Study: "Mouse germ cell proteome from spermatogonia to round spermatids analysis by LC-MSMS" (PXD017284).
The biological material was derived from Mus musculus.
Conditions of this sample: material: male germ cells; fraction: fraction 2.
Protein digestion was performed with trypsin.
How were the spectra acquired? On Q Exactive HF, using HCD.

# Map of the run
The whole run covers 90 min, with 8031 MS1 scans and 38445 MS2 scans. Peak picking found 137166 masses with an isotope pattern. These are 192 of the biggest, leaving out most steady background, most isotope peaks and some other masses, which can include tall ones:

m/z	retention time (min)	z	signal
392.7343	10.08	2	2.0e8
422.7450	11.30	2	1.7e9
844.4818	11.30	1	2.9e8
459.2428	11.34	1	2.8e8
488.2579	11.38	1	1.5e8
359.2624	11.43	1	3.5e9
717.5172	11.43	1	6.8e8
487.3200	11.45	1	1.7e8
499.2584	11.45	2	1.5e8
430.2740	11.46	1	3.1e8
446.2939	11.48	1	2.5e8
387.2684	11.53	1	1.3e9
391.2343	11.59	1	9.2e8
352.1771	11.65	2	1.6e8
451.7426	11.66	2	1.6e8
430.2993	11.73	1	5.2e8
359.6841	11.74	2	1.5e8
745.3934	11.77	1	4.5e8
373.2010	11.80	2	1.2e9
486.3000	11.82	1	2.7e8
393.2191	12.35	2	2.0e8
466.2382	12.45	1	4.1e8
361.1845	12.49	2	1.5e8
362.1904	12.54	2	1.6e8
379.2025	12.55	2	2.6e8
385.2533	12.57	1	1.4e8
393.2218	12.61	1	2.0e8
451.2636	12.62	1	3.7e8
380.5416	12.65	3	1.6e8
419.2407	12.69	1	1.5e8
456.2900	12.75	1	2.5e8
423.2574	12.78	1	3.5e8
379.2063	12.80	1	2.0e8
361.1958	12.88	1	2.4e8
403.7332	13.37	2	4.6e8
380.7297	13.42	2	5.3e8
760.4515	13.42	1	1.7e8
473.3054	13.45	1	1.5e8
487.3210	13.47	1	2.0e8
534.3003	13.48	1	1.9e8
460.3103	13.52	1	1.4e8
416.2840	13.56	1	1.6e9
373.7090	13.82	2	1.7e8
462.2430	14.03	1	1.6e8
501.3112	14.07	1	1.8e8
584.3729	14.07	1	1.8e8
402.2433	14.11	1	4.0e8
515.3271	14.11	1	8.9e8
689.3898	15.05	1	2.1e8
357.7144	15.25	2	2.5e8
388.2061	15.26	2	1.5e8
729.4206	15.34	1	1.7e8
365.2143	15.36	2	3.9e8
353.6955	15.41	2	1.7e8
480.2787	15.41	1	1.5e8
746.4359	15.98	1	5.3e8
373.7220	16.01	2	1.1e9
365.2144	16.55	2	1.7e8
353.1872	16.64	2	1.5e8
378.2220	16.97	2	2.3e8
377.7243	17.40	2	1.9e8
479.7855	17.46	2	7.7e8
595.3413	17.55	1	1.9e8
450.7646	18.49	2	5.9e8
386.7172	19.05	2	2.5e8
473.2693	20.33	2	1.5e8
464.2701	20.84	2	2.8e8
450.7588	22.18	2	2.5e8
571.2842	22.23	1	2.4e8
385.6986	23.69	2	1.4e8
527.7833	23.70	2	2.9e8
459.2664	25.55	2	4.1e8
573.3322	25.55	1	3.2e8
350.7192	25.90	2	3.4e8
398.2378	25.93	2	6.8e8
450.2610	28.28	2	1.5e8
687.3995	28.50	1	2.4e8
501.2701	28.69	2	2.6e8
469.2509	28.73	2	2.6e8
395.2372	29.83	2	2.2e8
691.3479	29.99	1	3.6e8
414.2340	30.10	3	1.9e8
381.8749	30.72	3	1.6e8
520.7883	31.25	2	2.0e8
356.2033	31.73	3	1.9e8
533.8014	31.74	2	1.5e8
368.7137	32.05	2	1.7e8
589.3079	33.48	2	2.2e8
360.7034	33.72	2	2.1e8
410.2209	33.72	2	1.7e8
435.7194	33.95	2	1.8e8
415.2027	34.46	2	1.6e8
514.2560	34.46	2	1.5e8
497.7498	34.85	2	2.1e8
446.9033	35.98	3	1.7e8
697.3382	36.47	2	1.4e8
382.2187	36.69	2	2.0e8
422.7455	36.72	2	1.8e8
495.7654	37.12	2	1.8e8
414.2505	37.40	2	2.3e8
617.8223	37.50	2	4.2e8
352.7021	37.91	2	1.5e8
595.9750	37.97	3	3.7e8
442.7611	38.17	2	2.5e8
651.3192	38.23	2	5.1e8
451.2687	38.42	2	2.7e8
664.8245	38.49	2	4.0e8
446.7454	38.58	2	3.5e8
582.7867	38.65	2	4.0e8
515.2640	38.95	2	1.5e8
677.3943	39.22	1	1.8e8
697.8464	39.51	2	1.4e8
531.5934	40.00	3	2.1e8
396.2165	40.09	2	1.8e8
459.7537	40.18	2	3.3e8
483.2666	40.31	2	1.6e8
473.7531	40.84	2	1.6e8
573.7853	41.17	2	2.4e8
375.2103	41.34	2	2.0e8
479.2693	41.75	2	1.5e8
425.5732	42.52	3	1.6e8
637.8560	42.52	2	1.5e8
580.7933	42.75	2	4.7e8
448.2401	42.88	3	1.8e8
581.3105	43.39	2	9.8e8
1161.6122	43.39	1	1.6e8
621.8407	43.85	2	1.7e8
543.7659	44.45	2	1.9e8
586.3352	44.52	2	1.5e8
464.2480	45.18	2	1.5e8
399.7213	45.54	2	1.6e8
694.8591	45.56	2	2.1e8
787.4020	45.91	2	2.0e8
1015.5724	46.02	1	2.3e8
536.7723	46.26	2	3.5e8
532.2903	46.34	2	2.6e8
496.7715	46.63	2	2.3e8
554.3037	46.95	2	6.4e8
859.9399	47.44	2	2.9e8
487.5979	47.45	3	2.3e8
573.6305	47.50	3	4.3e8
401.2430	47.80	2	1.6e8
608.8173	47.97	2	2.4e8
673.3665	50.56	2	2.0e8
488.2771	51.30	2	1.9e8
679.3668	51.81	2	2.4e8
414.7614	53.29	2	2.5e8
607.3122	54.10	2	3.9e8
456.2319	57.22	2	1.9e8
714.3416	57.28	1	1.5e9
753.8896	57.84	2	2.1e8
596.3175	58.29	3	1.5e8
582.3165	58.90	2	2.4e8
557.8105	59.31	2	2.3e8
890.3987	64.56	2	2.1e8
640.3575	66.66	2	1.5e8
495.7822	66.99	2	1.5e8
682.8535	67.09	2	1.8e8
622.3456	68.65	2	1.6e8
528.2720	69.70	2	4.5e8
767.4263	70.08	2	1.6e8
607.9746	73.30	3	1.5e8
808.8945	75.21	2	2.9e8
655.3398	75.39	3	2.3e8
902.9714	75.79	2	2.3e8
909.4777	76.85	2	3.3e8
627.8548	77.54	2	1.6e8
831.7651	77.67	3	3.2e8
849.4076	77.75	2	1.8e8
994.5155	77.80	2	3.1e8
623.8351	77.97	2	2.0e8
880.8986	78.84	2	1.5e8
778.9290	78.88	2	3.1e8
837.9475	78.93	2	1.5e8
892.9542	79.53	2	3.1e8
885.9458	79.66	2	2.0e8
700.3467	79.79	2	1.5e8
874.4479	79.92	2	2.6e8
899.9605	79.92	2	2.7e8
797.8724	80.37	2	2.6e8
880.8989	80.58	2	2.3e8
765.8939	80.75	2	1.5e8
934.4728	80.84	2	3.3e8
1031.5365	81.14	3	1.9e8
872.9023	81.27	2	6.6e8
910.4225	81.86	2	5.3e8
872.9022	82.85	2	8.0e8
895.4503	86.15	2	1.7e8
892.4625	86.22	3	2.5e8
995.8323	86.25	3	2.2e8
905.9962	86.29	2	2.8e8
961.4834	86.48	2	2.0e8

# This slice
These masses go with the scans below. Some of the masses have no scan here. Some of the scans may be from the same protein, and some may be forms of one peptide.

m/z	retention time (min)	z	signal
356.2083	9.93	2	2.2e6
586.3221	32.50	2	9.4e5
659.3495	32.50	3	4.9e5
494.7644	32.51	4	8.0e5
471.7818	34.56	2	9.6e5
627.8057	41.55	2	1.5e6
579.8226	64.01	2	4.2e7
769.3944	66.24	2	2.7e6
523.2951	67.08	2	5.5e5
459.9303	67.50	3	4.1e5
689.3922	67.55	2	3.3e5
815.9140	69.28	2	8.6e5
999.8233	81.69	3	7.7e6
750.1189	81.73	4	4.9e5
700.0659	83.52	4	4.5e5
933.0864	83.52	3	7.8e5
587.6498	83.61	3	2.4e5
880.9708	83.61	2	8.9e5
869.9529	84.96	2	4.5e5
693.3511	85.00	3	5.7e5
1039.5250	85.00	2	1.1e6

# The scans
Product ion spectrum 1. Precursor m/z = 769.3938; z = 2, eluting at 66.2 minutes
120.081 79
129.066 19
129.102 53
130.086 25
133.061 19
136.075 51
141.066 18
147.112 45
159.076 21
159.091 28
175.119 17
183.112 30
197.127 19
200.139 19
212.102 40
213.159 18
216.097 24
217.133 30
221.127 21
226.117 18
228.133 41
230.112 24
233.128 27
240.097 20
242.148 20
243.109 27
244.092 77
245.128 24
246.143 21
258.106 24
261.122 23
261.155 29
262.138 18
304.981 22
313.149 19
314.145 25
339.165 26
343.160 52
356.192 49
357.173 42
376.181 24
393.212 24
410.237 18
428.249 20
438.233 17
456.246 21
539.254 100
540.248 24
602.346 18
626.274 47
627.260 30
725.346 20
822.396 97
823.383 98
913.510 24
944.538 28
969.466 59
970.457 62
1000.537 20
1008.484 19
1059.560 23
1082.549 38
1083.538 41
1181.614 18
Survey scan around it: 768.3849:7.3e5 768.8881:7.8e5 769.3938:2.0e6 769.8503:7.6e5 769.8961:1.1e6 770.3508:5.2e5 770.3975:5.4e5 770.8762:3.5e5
Call: LN(deam)QVIFPVSYNDK - 0.60; or LNQ(deam)VIFPVSYNDK - 0.35
Ion assignments under the best match: 120.081 is immonium F; 129.102 is y1-H2O; 130.086 is y1-NH3; 136.075 is immonium Y; 147.112 is y1; 262.138 is y2; 339.165 is b3-H2O; 343.160 is int. N(deam)QV; 357.173 is b3; 376.181 is y3; 428.249 is a4; 438.233 is b4-H2O; 456.246 is b4; 626.274 is y5; 725.346 is y6; 822.396 is y7; 969.466 is y8; 1082.549 is y9; 1181.614 is y10

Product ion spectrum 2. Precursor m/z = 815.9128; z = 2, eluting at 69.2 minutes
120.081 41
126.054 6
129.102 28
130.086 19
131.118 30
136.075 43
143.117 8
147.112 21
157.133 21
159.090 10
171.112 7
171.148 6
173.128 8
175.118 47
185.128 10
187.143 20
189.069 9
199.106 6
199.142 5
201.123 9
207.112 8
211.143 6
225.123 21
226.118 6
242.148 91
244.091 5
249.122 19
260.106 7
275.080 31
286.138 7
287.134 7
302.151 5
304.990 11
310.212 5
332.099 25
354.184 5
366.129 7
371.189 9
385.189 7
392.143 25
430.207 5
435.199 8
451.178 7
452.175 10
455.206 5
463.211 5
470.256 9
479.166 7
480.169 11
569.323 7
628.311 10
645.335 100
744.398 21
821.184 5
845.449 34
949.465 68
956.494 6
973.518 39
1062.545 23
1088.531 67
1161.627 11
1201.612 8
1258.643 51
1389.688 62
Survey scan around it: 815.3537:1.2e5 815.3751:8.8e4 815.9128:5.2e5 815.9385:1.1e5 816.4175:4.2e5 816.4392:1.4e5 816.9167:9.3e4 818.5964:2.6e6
Call: IQMGIDQTVPLMER - 0.99
Ion assignments: 143.117 is int. GI-CO; 171.112 is int. GI; 173.128 is int. TV-CO; 175.118 is y1; 189.069 is int. MG; 201.123 is int. TV; 211.143 is int. PL; 225.123 is b2-NH3; 242.148 is b2; 244.091 is int. DQ; 260.106 is int. QM; 286.138 is int. GID; 287.134 is y2-NH3; 302.151 is int. MGI; 310.212 is int. VPL; 430.207 is b4; 435.199 is y3; 628.311 is y5-NH3; 645.335 is y5; 744.398 is y6; 845.449 is y7; 956.494 is y8-NH3; 973.518 is y8; 1088.531 is y9; 1201.612 is y10; 1258.643 is y11; 1389.688 is y12

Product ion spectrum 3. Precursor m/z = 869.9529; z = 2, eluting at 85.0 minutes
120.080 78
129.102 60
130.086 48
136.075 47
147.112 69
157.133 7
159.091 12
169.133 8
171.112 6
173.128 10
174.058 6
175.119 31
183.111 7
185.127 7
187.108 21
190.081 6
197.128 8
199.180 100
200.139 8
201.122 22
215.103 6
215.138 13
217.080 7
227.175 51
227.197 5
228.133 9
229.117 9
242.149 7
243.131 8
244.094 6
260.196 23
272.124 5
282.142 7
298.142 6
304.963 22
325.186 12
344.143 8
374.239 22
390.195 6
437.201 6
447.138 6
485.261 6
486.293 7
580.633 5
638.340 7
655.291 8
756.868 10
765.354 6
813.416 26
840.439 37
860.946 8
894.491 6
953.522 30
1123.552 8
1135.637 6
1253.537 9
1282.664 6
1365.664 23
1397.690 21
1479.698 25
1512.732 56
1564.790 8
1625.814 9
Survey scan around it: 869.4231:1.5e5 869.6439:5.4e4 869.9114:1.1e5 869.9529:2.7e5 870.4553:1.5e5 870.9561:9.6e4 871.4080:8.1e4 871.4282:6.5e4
Call: ILDDDTIITTLENLK and a sodium ion in place of a proton (+21.982 Da), position not fixed by the fragments - 0.90
Ion assignments: 129.102 is y1-H2O; 130.086 is y1-NH3; 147.112 is y1; 197.128 is int. TI-H2O; 199.180 is a2; 200.139 is int. NL-CO; 201.122 is int. LD-CO; 215.138 is int. TI; 217.080 is int. DT; 227.175 is b2; 228.133 is int. NL; 229.117 is int. LD; 260.196 is y2; 344.143 is int. LDD; 374.239 is y3; 638.340 is y5; 655.291 is b6-H2O; 756.868 is y13^2+; 813.416 is y14^2+; 840.439 is y7; 860.946 is precursor-H2O^2+; 953.522 is y8; 1282.664 is y11; 1365.664 is b12; 1397.690 is y12; 1479.698 is b13; 1512.732 is y13; 1625.814 is y14

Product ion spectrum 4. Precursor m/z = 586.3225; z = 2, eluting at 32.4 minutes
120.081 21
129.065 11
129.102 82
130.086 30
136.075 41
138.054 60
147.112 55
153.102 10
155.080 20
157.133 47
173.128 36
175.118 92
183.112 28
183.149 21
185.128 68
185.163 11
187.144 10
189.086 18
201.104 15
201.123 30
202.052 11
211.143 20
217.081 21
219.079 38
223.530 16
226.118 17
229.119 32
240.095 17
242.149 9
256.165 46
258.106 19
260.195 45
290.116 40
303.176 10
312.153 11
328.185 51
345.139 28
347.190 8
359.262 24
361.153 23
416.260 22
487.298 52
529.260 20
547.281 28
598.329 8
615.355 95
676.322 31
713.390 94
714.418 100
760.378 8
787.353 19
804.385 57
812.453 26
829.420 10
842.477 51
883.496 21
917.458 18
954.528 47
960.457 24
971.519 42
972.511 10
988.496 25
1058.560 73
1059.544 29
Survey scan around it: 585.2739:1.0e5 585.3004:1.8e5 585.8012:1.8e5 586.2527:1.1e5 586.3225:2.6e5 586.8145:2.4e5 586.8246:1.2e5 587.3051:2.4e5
Call: ISEQVQALQR - 0.99
Ion assignments: 173.128 is a2; 175.118 is y1; 183.112 is b2-H2O; 201.123 is b2; 303.176 is y2; 312.153 is b3-H2O; 345.139 is int. SEQ; 416.260 is y3; 487.298 is y4; 598.329 is y5-NH3; 615.355 is y5; 714.418 is y6; 842.477 is y7; 971.519 is y8; 1058.560 is y9
Apparently also in the isolation window: LAAIQESGVER (2+, m/z 586.82): 185.128 is b2; 256.165 is b3; 547.281 is y5; 676.322 is y6; 804.385 is y7; 988.496 is y9; 1059.544 is y10

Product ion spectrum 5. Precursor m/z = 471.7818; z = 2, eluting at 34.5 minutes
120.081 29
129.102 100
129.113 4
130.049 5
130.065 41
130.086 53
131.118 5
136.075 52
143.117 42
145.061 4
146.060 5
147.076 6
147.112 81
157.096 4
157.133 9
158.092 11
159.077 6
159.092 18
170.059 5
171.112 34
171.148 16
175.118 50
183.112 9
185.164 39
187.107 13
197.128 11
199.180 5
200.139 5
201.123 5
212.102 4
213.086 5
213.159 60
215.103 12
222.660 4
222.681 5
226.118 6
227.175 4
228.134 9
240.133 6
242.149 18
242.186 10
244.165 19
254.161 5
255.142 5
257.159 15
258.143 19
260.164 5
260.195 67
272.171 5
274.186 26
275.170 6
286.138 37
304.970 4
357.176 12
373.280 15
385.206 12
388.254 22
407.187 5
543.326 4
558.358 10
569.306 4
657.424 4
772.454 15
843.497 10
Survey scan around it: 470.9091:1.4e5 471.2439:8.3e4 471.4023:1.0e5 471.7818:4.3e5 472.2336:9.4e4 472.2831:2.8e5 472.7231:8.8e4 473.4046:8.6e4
Call: VADVAVLQK - 0.99
Ion assignments: 129.102 is y1-H2O; 130.086 is y1-NH3; 143.117 is a2; 147.112 is y1; 171.112 is b2; 244.165 is y4^2+; 257.159 is y2-H2O; 258.143 is a3; 275.170 is y2; 286.138 is b3; 357.176 is int. ADVA; 385.206 is b4; 388.254 is y3; 558.358 is y5; 657.424 is y6; 772.454 is y7; 843.497 is y8

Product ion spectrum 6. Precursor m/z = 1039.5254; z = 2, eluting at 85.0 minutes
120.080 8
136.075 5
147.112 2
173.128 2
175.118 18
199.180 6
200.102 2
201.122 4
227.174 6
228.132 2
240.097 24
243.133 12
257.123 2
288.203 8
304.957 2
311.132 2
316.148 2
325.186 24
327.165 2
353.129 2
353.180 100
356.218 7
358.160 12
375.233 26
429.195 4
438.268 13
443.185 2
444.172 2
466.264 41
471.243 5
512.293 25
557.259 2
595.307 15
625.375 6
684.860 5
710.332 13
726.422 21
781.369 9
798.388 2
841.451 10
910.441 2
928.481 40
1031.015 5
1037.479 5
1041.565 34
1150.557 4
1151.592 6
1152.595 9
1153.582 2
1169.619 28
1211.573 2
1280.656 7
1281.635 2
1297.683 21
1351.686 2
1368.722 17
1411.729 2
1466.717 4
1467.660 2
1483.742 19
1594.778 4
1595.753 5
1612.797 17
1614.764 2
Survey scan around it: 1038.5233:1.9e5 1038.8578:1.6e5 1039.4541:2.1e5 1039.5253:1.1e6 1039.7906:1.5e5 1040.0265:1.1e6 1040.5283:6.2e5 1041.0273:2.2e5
Call: (pyro)-QQLLEDAQQLSDTLHSLR - 0.99
Ion assignments: 173.128 is int. LS-CO; 175.118 is y1; 199.180 is int. LL-CO; 200.102 is int. AQ; 201.122 is int. LS; 227.174 is int. LL; 240.097 is b2; 243.133 is int. LE; 257.123 is int. QQ; 288.203 is y2; 316.148 is int. LSD; 325.186 is a3; 353.180 is b3; 356.218 is int. LLE; 358.160 is int. LED; 375.233 is y3; 429.195 is int. LEDA; 438.268 is a4; 443.185 is int. DAQQ; 444.172 is int. EDAQ; 466.264 is b4; 471.243 is int. LLED; 512.293 is y4; 595.307 is b5; 625.375 is y5; 684.860 is y12^2+; 710.332 is b6; 726.422 is y6; 781.369 is b7; 798.388 is y14-NH3^2+; 841.451 is y7; 928.481 is y8; 1031.015 is precursor-NH3^2+; 1037.479 is b9; 1041.565 is y9; 1152.595 is y10-NH3; 1169.619 is y10; 1280.656 is y11-NH3; 1297.683 is y11; 1351.686 is y12-NH3; 1368.722 is y12; 1466.717 is y13-NH3; 1483.742 is y13; 1594.778 is y14-H2O; 1595.753 is y14-NH3; 1612.797 is y14

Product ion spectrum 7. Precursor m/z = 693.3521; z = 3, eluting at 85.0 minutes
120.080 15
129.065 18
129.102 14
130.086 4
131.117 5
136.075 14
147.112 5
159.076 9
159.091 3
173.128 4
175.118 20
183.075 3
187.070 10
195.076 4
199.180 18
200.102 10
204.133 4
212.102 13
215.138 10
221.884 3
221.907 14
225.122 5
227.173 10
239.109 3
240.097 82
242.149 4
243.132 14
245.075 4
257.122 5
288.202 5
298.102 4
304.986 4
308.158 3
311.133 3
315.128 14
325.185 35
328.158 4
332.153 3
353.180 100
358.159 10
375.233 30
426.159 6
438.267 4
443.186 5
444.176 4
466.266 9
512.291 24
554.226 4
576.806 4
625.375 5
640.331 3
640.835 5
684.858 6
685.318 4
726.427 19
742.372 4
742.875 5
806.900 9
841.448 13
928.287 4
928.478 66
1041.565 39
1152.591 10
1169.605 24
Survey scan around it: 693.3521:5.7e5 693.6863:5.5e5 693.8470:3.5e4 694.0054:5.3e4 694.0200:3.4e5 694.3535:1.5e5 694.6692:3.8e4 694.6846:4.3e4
Same neutral mass as scan 6, in a different charge state and at about the same time. The peaks in common include that scan's y3, y4, y5, y6, y7, y8, y9 and y12^2+.
Call: (pyro)-QQLLEDAQQLSDTLHSLR - 0.99
Ion assignments: 159.076 is int. DA-CO; 175.118 is y1; 187.070 is int. DA; 199.180 is int. LL-CO; 200.102 is int. AQ; 212.102 is a2; 215.138 is int. TL; 225.122 is int. LE-H2O; 227.173 is int. LL; 240.097 is b2; 242.149 is int. QL; 243.132 is int. LE; 245.075 is int. ED; 257.122 is int. QQ; 288.202 is y2; 315.128 is int. DAQ; 325.185 is a3; 328.158 is int. AQQ; 353.180 is b3; 358.159 is int. LED; 375.233 is y3; 438.267 is a4; 443.186 is int. DAQQ; 466.266 is b4; 512.291 is y4; 576.806 is y10-NH3^2+; 625.375 is y5; 640.835 is y11-NH3^2+; 684.858 is y12^2+; 726.427 is y6; 742.372 is y13^2+; 742.875 is y13^2+ isotope; 806.900 is y14^2+; 841.448 is y7; 928.478 is y8; 1041.565 is y9; 1152.591 is y10-NH3

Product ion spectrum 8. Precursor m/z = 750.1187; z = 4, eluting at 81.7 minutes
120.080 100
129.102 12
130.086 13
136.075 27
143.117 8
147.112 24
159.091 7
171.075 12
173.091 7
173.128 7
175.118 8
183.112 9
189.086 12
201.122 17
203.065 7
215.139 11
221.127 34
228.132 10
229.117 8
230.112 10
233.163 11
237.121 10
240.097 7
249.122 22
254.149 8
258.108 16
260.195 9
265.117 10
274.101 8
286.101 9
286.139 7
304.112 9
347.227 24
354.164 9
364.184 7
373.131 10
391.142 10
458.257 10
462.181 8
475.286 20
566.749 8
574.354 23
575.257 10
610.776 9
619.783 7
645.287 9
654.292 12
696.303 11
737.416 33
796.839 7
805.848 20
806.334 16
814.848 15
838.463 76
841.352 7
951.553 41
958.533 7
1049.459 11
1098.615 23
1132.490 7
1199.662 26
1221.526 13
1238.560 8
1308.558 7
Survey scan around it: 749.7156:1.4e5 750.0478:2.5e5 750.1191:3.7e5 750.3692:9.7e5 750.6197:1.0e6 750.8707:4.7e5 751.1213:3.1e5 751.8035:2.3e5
Call: QELEQHSVDTASTSDAVTFITYVQSLK - 0.99
Ion assignments: 120.080 is immonium F; 129.102 is y1-H2O; 130.086 is y1-NH3; 136.075 is immonium Y; 147.112 is y1; 171.075 is int. ST-H2O; 173.091 is int. TA; 173.128 is int. VT-CO; 183.112 is int. VT-H2O; 189.086 is int. ST; 201.122 is int. VT; 203.065 is int. SD; 215.139 is int. IT; 221.127 is int. TF-CO; 228.132 is int. VQ; 230.112 is a2; 237.121 is int. TY-CO; 240.097 is b2-H2O; 249.122 is int. TF; 258.108 is b2; 260.195 is y2; 265.117 is int. TY; 274.101 is int. SDA; 286.101 is int. TSD-H2O; 286.139 is int. DAV; 304.112 is int. TSD; 347.227 is y3; 354.164 is b3-NH3; 364.184 is int. TYV; 391.142 is int. STSD; 458.257 is y4-NH3; 475.286 is y4; 574.354 is y5; 575.257 is b10-H2O^2+; 610.776 is b11-H2O^2+; 619.783 is b11^2+; 654.292 is b12-H2O^2+; 737.416 is y6; 805.848 is b15-H2O^2+; 806.334 is b15-NH3^2+; 814.848 is b15^2+; 838.463 is y7; 951.553 is y8; 1049.459 is b9-NH3; 1098.615 is y9; 1199.662 is y10; 1221.526 is b11-NH3; 1238.560 is b11; 1308.558 is b12-NH3

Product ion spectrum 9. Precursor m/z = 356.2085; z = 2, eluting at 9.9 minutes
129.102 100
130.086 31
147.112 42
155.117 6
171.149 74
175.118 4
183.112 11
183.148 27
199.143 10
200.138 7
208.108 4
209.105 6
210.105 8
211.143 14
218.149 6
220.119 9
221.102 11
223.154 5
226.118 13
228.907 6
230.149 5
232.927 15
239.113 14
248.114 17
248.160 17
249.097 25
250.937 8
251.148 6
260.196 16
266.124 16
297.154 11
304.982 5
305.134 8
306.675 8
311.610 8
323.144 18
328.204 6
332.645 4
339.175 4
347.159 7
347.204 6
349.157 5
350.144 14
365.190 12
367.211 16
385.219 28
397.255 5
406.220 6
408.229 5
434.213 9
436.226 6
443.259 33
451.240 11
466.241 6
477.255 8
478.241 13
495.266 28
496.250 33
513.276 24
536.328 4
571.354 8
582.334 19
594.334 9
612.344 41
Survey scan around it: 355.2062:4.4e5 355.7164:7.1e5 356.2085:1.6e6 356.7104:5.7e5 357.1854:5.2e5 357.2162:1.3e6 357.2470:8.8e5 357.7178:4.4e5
Call: GHAVSLK - 0.65
Ion assignments: 129.102 is y1-H2O; 130.086 is y1-NH3; 147.112 is y1; 248.114 is b3-H2O; 260.196 is y2; 266.124 is b3; 347.204 is precursor-H2O^2+; 365.190 is b4; 434.213 is b5-H2O

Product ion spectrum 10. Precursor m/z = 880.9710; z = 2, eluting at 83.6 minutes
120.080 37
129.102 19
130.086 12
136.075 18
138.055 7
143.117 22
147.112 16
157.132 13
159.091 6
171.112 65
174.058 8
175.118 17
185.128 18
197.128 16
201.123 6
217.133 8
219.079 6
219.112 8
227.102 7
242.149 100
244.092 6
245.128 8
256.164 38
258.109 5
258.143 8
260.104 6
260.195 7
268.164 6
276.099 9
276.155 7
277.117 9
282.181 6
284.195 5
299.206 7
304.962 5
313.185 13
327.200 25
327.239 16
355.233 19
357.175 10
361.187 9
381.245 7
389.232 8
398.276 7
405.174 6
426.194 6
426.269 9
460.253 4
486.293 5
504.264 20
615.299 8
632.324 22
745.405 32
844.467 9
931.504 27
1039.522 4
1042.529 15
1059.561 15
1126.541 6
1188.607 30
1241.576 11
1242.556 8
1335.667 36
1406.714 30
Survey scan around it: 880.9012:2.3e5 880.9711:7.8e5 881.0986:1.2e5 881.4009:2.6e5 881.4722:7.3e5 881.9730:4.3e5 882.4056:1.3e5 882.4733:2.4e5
Call: VAALAFEQSVLQDLEK - 0.99
Ion assignments: 120.080 is immonium F; 129.102 is y1-H2O; 130.086 is y1-NH3; 143.117 is a2; 147.112 is y1; 157.132 is int. AL-CO; 171.112 is b2; 185.128 is int. AL; 219.112 is int. AF; 242.149 is b3; 244.092 is int. QD; 256.164 is int. AAL; 258.109 is int. EQ; 258.143 is y2-H2O; 276.155 is y2; 277.117 is int. FE; 327.200 is int. AALA; 327.239 is a4; 355.233 is b4; 357.175 is int. LQD; 398.276 is a5; 405.174 is int. FEQ; 426.269 is b5; 504.264 is y4; 615.299 is y5-NH3; 632.324 is y5; 745.405 is y6; 844.467 is y7; 931.504 is y8; 1042.529 is y9-NH3; 1059.561 is y9; 1188.607 is y10; 1335.667 is y11; 1406.714 is y12

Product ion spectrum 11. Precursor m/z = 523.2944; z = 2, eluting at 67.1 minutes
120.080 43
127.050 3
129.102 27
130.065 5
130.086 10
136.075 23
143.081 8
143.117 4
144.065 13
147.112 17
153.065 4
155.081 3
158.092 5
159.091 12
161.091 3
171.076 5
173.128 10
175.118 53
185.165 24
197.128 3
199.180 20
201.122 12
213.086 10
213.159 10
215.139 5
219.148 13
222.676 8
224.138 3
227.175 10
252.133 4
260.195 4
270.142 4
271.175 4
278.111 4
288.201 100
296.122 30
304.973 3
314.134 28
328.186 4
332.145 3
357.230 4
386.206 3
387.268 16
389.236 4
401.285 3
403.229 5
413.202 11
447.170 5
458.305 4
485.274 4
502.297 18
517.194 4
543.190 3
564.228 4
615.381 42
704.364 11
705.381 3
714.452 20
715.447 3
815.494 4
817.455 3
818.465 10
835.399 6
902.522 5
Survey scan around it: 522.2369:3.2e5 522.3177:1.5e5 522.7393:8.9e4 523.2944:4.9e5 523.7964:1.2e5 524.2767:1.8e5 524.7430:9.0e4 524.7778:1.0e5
Call: (ac)-TSTVLVDIR - 0.99
Ion assignments: 144.065 is b1; 158.092 is y1-NH3; 173.128 is int. TV-CO; 175.118 is y1; 185.165 is int. VL-CO; 201.122 is int. TV; 213.086 is b2-H2O; 213.159 is int. VL; 271.175 is y2-NH3; 288.201 is y2; 314.134 is b3-H2O; 328.186 is int. LVD; 332.145 is b3; 386.206 is y3-NH3; 403.229 is y3; 413.202 is b4-H2O; 485.274 is y4-NH3; 502.297 is y4; 615.381 is y5; 714.452 is y6; 815.494 is y7; 902.522 is y8

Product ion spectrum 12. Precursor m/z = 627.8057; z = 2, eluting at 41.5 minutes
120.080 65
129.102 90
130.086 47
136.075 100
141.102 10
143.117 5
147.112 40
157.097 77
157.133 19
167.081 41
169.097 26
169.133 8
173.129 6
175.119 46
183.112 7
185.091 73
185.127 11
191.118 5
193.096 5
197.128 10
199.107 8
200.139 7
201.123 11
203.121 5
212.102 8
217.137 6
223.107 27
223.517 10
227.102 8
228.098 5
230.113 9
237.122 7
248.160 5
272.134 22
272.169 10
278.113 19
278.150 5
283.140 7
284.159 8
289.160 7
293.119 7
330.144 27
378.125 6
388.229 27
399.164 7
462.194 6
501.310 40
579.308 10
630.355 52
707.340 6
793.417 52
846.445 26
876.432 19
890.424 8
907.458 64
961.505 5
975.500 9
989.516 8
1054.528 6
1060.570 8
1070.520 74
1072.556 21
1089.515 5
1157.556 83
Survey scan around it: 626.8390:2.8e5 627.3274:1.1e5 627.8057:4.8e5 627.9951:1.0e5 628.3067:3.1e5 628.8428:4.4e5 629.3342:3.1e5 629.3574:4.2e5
Call: PSYNYEIVNR - 0.99
Ion assignments: 136.075 is immonium Y; 157.097 is a2; 167.081 is b2-H2O; 175.119 is y1; 185.091 is b2; 272.134 is y2-NH3; 278.113 is int. YN; 289.160 is y2; 330.144 is b3-H2O; 388.229 is y3; 462.194 is b4; 501.310 is y4; 630.355 is y5; 793.417 is y6; 890.424 is y7-NH3; 907.458 is y7; 1070.520 is y8; 1157.556 is y9

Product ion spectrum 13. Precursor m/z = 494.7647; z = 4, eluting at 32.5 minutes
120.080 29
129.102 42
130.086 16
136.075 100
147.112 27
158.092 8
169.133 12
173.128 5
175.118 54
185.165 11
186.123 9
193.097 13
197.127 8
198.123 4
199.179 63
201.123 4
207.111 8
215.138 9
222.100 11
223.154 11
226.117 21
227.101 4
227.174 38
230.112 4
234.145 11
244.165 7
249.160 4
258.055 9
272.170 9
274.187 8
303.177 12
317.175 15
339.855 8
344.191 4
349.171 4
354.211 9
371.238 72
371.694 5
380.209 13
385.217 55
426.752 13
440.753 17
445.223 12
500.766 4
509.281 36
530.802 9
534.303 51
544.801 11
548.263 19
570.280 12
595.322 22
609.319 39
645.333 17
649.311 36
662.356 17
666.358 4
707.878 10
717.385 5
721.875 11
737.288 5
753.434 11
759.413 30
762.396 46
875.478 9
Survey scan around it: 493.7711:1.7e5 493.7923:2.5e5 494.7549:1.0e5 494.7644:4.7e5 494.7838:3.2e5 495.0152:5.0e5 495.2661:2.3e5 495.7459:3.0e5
Call: RLDERPIHAEPQYPVR - 0.99
Ion assignments: 136.075 is immonium Y; 158.092 is y1-NH3; 169.133 is int. PV-CO; 175.118 is y1; 186.123 is y3^2+; 197.127 is int. PV; 198.123 is int. PQ-CO; 226.117 is int. PQ; 227.101 is int. EP; 274.187 is y2; 339.855 is b8^3+; 354.211 is y3-NH3; 371.238 is y3; 371.694 is y6-NH3^2+; 380.209 is y6^2+; 385.217 is b3; 440.753 is b7^2+; 500.766 is b8-NH3^2+; 509.281 is b8^2+; 534.303 is y4; 544.801 is b9^2+; 609.319 is b10^2+; 645.333 is y5-NH3; 662.356 is y5; 721.875 is b12^2+; 759.413 is y6
Apparently also in the isolation window: ILITGAADSK (2+, m/z 494.78): 147.112 is y1; 227.174 is b2; 234.145 is y2; 349.171 is y3; 548.263 is y6; 649.311 is y7; 762.396 is y8; 875.478 is y9

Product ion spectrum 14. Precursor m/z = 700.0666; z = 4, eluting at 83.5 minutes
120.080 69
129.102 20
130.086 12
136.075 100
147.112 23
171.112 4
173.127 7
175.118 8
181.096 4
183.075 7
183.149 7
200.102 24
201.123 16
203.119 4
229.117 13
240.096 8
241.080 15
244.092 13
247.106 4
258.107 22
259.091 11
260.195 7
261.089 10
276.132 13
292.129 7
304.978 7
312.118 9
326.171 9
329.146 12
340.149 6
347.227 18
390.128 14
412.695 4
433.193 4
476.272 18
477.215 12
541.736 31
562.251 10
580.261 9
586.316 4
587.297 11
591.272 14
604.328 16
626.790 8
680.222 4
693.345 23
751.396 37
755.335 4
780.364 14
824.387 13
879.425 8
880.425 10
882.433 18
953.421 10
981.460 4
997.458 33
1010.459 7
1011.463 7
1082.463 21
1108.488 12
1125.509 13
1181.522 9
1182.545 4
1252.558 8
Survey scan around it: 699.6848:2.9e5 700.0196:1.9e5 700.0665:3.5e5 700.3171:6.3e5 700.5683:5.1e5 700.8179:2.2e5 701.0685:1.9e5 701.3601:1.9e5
Call: GHHTFLMEEVAQEYQDMFQESLK - 0.99
Ion assignments: 120.080 is immonium F; 129.102 is y1-H2O; 130.086 is y1-NH3; 136.075 is immonium Y; 147.112 is y1; 171.112 is int. VA; 173.127 is int. SL-CO; 200.102 is int. AQ; 201.123 is int. SL; 229.117 is int. EV; 240.096 is int. QE-H2O; 241.080 is int. EE-H2O; 244.092 is int. QD; 258.107 is int. QE; 259.091 is int. EE; 260.195 is y2; 261.089 is int. ME; 276.132 is int. FQ; 292.129 is int. YQ; 329.146 is int. AQE; 347.227 is y3; 390.128 is int. MEE; 412.695 is b7^2+; 433.193 is b4; 476.272 is y4; 477.215 is b8^2+; 541.736 is b9^2+; 562.251 is b5-H2O; 580.261 is b5; 586.316 is y5-H2O; 587.297 is y5-NH3; 591.272 is b10^2+; 604.328 is y5; 626.790 is b11^2+; 693.345 is b6; 751.396 is y6; 755.335 is b13^2+; 824.387 is b7; 882.433 is y7; 953.421 is b8; 997.458 is y8; 1082.463 is b9; 1108.488 is y9-NH3; 1125.509 is y9; 1181.522 is b10; 1252.558 is b11

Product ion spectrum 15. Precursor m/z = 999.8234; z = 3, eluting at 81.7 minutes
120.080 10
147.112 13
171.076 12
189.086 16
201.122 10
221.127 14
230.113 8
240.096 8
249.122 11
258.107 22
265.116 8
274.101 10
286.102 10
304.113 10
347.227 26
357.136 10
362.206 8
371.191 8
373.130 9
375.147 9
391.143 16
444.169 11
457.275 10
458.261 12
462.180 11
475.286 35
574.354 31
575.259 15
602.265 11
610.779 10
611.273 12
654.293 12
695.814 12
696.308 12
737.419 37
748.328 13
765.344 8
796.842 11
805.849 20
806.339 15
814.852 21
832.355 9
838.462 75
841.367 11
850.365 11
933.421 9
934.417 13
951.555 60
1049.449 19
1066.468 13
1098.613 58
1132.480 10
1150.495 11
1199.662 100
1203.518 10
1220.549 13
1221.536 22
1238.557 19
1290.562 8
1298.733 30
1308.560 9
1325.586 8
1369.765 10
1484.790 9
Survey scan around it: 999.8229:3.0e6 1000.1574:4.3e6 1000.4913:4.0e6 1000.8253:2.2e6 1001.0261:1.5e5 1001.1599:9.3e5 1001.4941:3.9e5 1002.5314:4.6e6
The same neutral mass as scan 8, at another charge and at about the same time. Recurring here: that scan's y3, y4, y5, y6, y7, y8, y9 and y10.
Call: QELEQHSVDTASTSDAVTFITYVQSLK - 0.99
Ion assignments: 120.080 is immonium F; 147.112 is y1; 171.076 is int. ST-H2O; 189.086 is int. ST; 201.122 is int. VT; 221.127 is int. TF-CO; 230.113 is a2; 240.096 is b2-H2O; 249.122 is int. TF; 258.107 is b2; 265.116 is int. TY; 274.101 is int. SDA; 286.102 is int. TSD-H2O; 304.113 is int. TSD; 347.227 is y3; 362.206 is int. TFI; 371.191 is b3; 375.147 is int. DTAS; 391.143 is int. STSD; 457.275 is y4-H2O; 458.261 is y4-NH3; 475.286 is y4; 574.354 is y5; 575.259 is b10-H2O^2+; 610.779 is b11-H2O^2+; 654.293 is b12-H2O^2+; 737.419 is y6; 748.328 is b6-NH3; 765.344 is b6; 805.849 is b15-H2O^2+; 806.339 is b15-NH3^2+; 814.852 is b15^2+; 838.462 is y7; 841.367 is b16-H2O^2+; 850.365 is b16^2+; 934.417 is b8-NH3; 951.555 is y8; 1049.449 is b9-NH3; 1066.468 is b9; 1098.613 is y9; 1150.495 is b10-NH3; 1199.662 is y10; 1220.549 is b11-H2O; 1221.536 is b11-NH3; 1238.557 is b11; 1298.733 is y11; 1308.560 is b12-NH3; 1325.586 is b12; 1369.765 is y12; 1484.790 is y13

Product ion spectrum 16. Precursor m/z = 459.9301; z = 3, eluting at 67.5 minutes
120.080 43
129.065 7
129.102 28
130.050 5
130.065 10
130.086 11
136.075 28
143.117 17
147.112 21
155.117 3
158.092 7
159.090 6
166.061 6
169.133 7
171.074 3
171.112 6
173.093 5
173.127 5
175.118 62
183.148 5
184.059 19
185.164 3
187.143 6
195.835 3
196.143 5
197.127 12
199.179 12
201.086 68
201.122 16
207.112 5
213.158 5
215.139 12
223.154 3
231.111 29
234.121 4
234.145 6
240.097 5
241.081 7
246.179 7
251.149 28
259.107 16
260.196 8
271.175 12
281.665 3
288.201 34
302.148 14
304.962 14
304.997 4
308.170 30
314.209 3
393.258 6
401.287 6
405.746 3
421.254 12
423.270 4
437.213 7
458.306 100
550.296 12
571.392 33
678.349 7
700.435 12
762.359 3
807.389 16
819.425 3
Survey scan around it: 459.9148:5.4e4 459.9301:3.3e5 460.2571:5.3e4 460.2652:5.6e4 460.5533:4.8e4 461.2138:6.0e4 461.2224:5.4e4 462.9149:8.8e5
Call: IHGLEQELGLLR - 0.99
Ion assignments: 143.117 is int. GL-CO; 158.092 is y1-NH3; 171.112 is int. GL; 175.118 is y1; 223.154 is a2; 251.149 is b2; 271.175 is y2-NH3; 288.201 is y2; 308.170 is b3; 393.258 is a4; 401.287 is y3; 405.746 is y7-H2O^2+; 421.254 is b4; 437.213 is int. HGLE; 458.306 is y4; 550.296 is b5; 571.392 is y5; 678.349 is b6; 700.435 is y6; 807.389 is b7

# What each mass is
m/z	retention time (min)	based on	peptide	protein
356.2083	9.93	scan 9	GHAVSLK (uncertain)	Kif27, if the peptide is right
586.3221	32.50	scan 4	ISEQVQALQR	Kif27
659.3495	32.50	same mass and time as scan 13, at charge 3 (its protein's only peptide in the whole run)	RLDERPIHAEPQYPVR	Cdh2 (rests on one peptide)
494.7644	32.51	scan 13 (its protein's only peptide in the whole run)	RLDERPIHAEPQYPVR	Cdh2 (rests on one peptide)
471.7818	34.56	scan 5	VADVAVLQK	Dync1h1
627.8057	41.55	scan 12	PSYNYEIVNR	Dync1h1
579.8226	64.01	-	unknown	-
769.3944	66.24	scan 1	LN(deam)QVIFPVSYNDK (site uncertain)	Naa50
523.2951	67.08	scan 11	(ac)-TSTVLVDIR	Trim6
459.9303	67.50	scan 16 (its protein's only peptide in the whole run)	IHGLEQELGLLR	Azi2 (rests on one peptide)
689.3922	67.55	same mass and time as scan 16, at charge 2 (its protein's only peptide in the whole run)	IHGLEQELGLLR	Azi2 (rests on one peptide)
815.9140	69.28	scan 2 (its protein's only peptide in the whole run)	IQMGIDQTVPLMER	Borcs5 (rests on one peptide)
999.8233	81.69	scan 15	QELEQHSVDTASTSDAVTFITYVQSLK	Dync1h1
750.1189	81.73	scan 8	QELEQHSVDTASTSDAVTFITYVQSLK	Dync1h1
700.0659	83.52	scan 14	GHHTFLMEEVAQEYQDMFQESLK	Trim6
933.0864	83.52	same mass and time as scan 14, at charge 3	GHHTFLMEEVAQEYQDMFQESLK	Trim6
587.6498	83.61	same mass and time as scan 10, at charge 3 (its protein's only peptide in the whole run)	VAALAFEQSVLQDLEK	Rab36 (rests on one peptide)
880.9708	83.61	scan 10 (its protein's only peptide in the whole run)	VAALAFEQSVLQDLEK	Rab36 (rests on one peptide)
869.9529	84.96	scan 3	ILDDDTIITTLENLK with a sodium ion in place of a proton (+21.982 Da) (unlocalised)	Dync1h1
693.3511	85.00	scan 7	(pyro)-QQLLEDAQQLSDTLHSLR	Chtf18
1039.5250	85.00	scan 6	(pyro)-QQLLEDAQQLSDTLHSLR	Chtf18

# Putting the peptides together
- Scans 3, 5, 8, 12 and 15: 4 peptides of Cytoplasmic dynein 1 heavy chain 1 (Dync1h1, Q9JHU4). These scans cover residues 22-30, 1149-1175, 3373-3382 and 3758-3772 of its 4644 residues.
- Scans 11 and 14: 2 peptides of Tripartite motif-containing protein 6 (Trim6, Q8BGE7). These scans cover residues 2-10 and 127-149 of its 488 residues.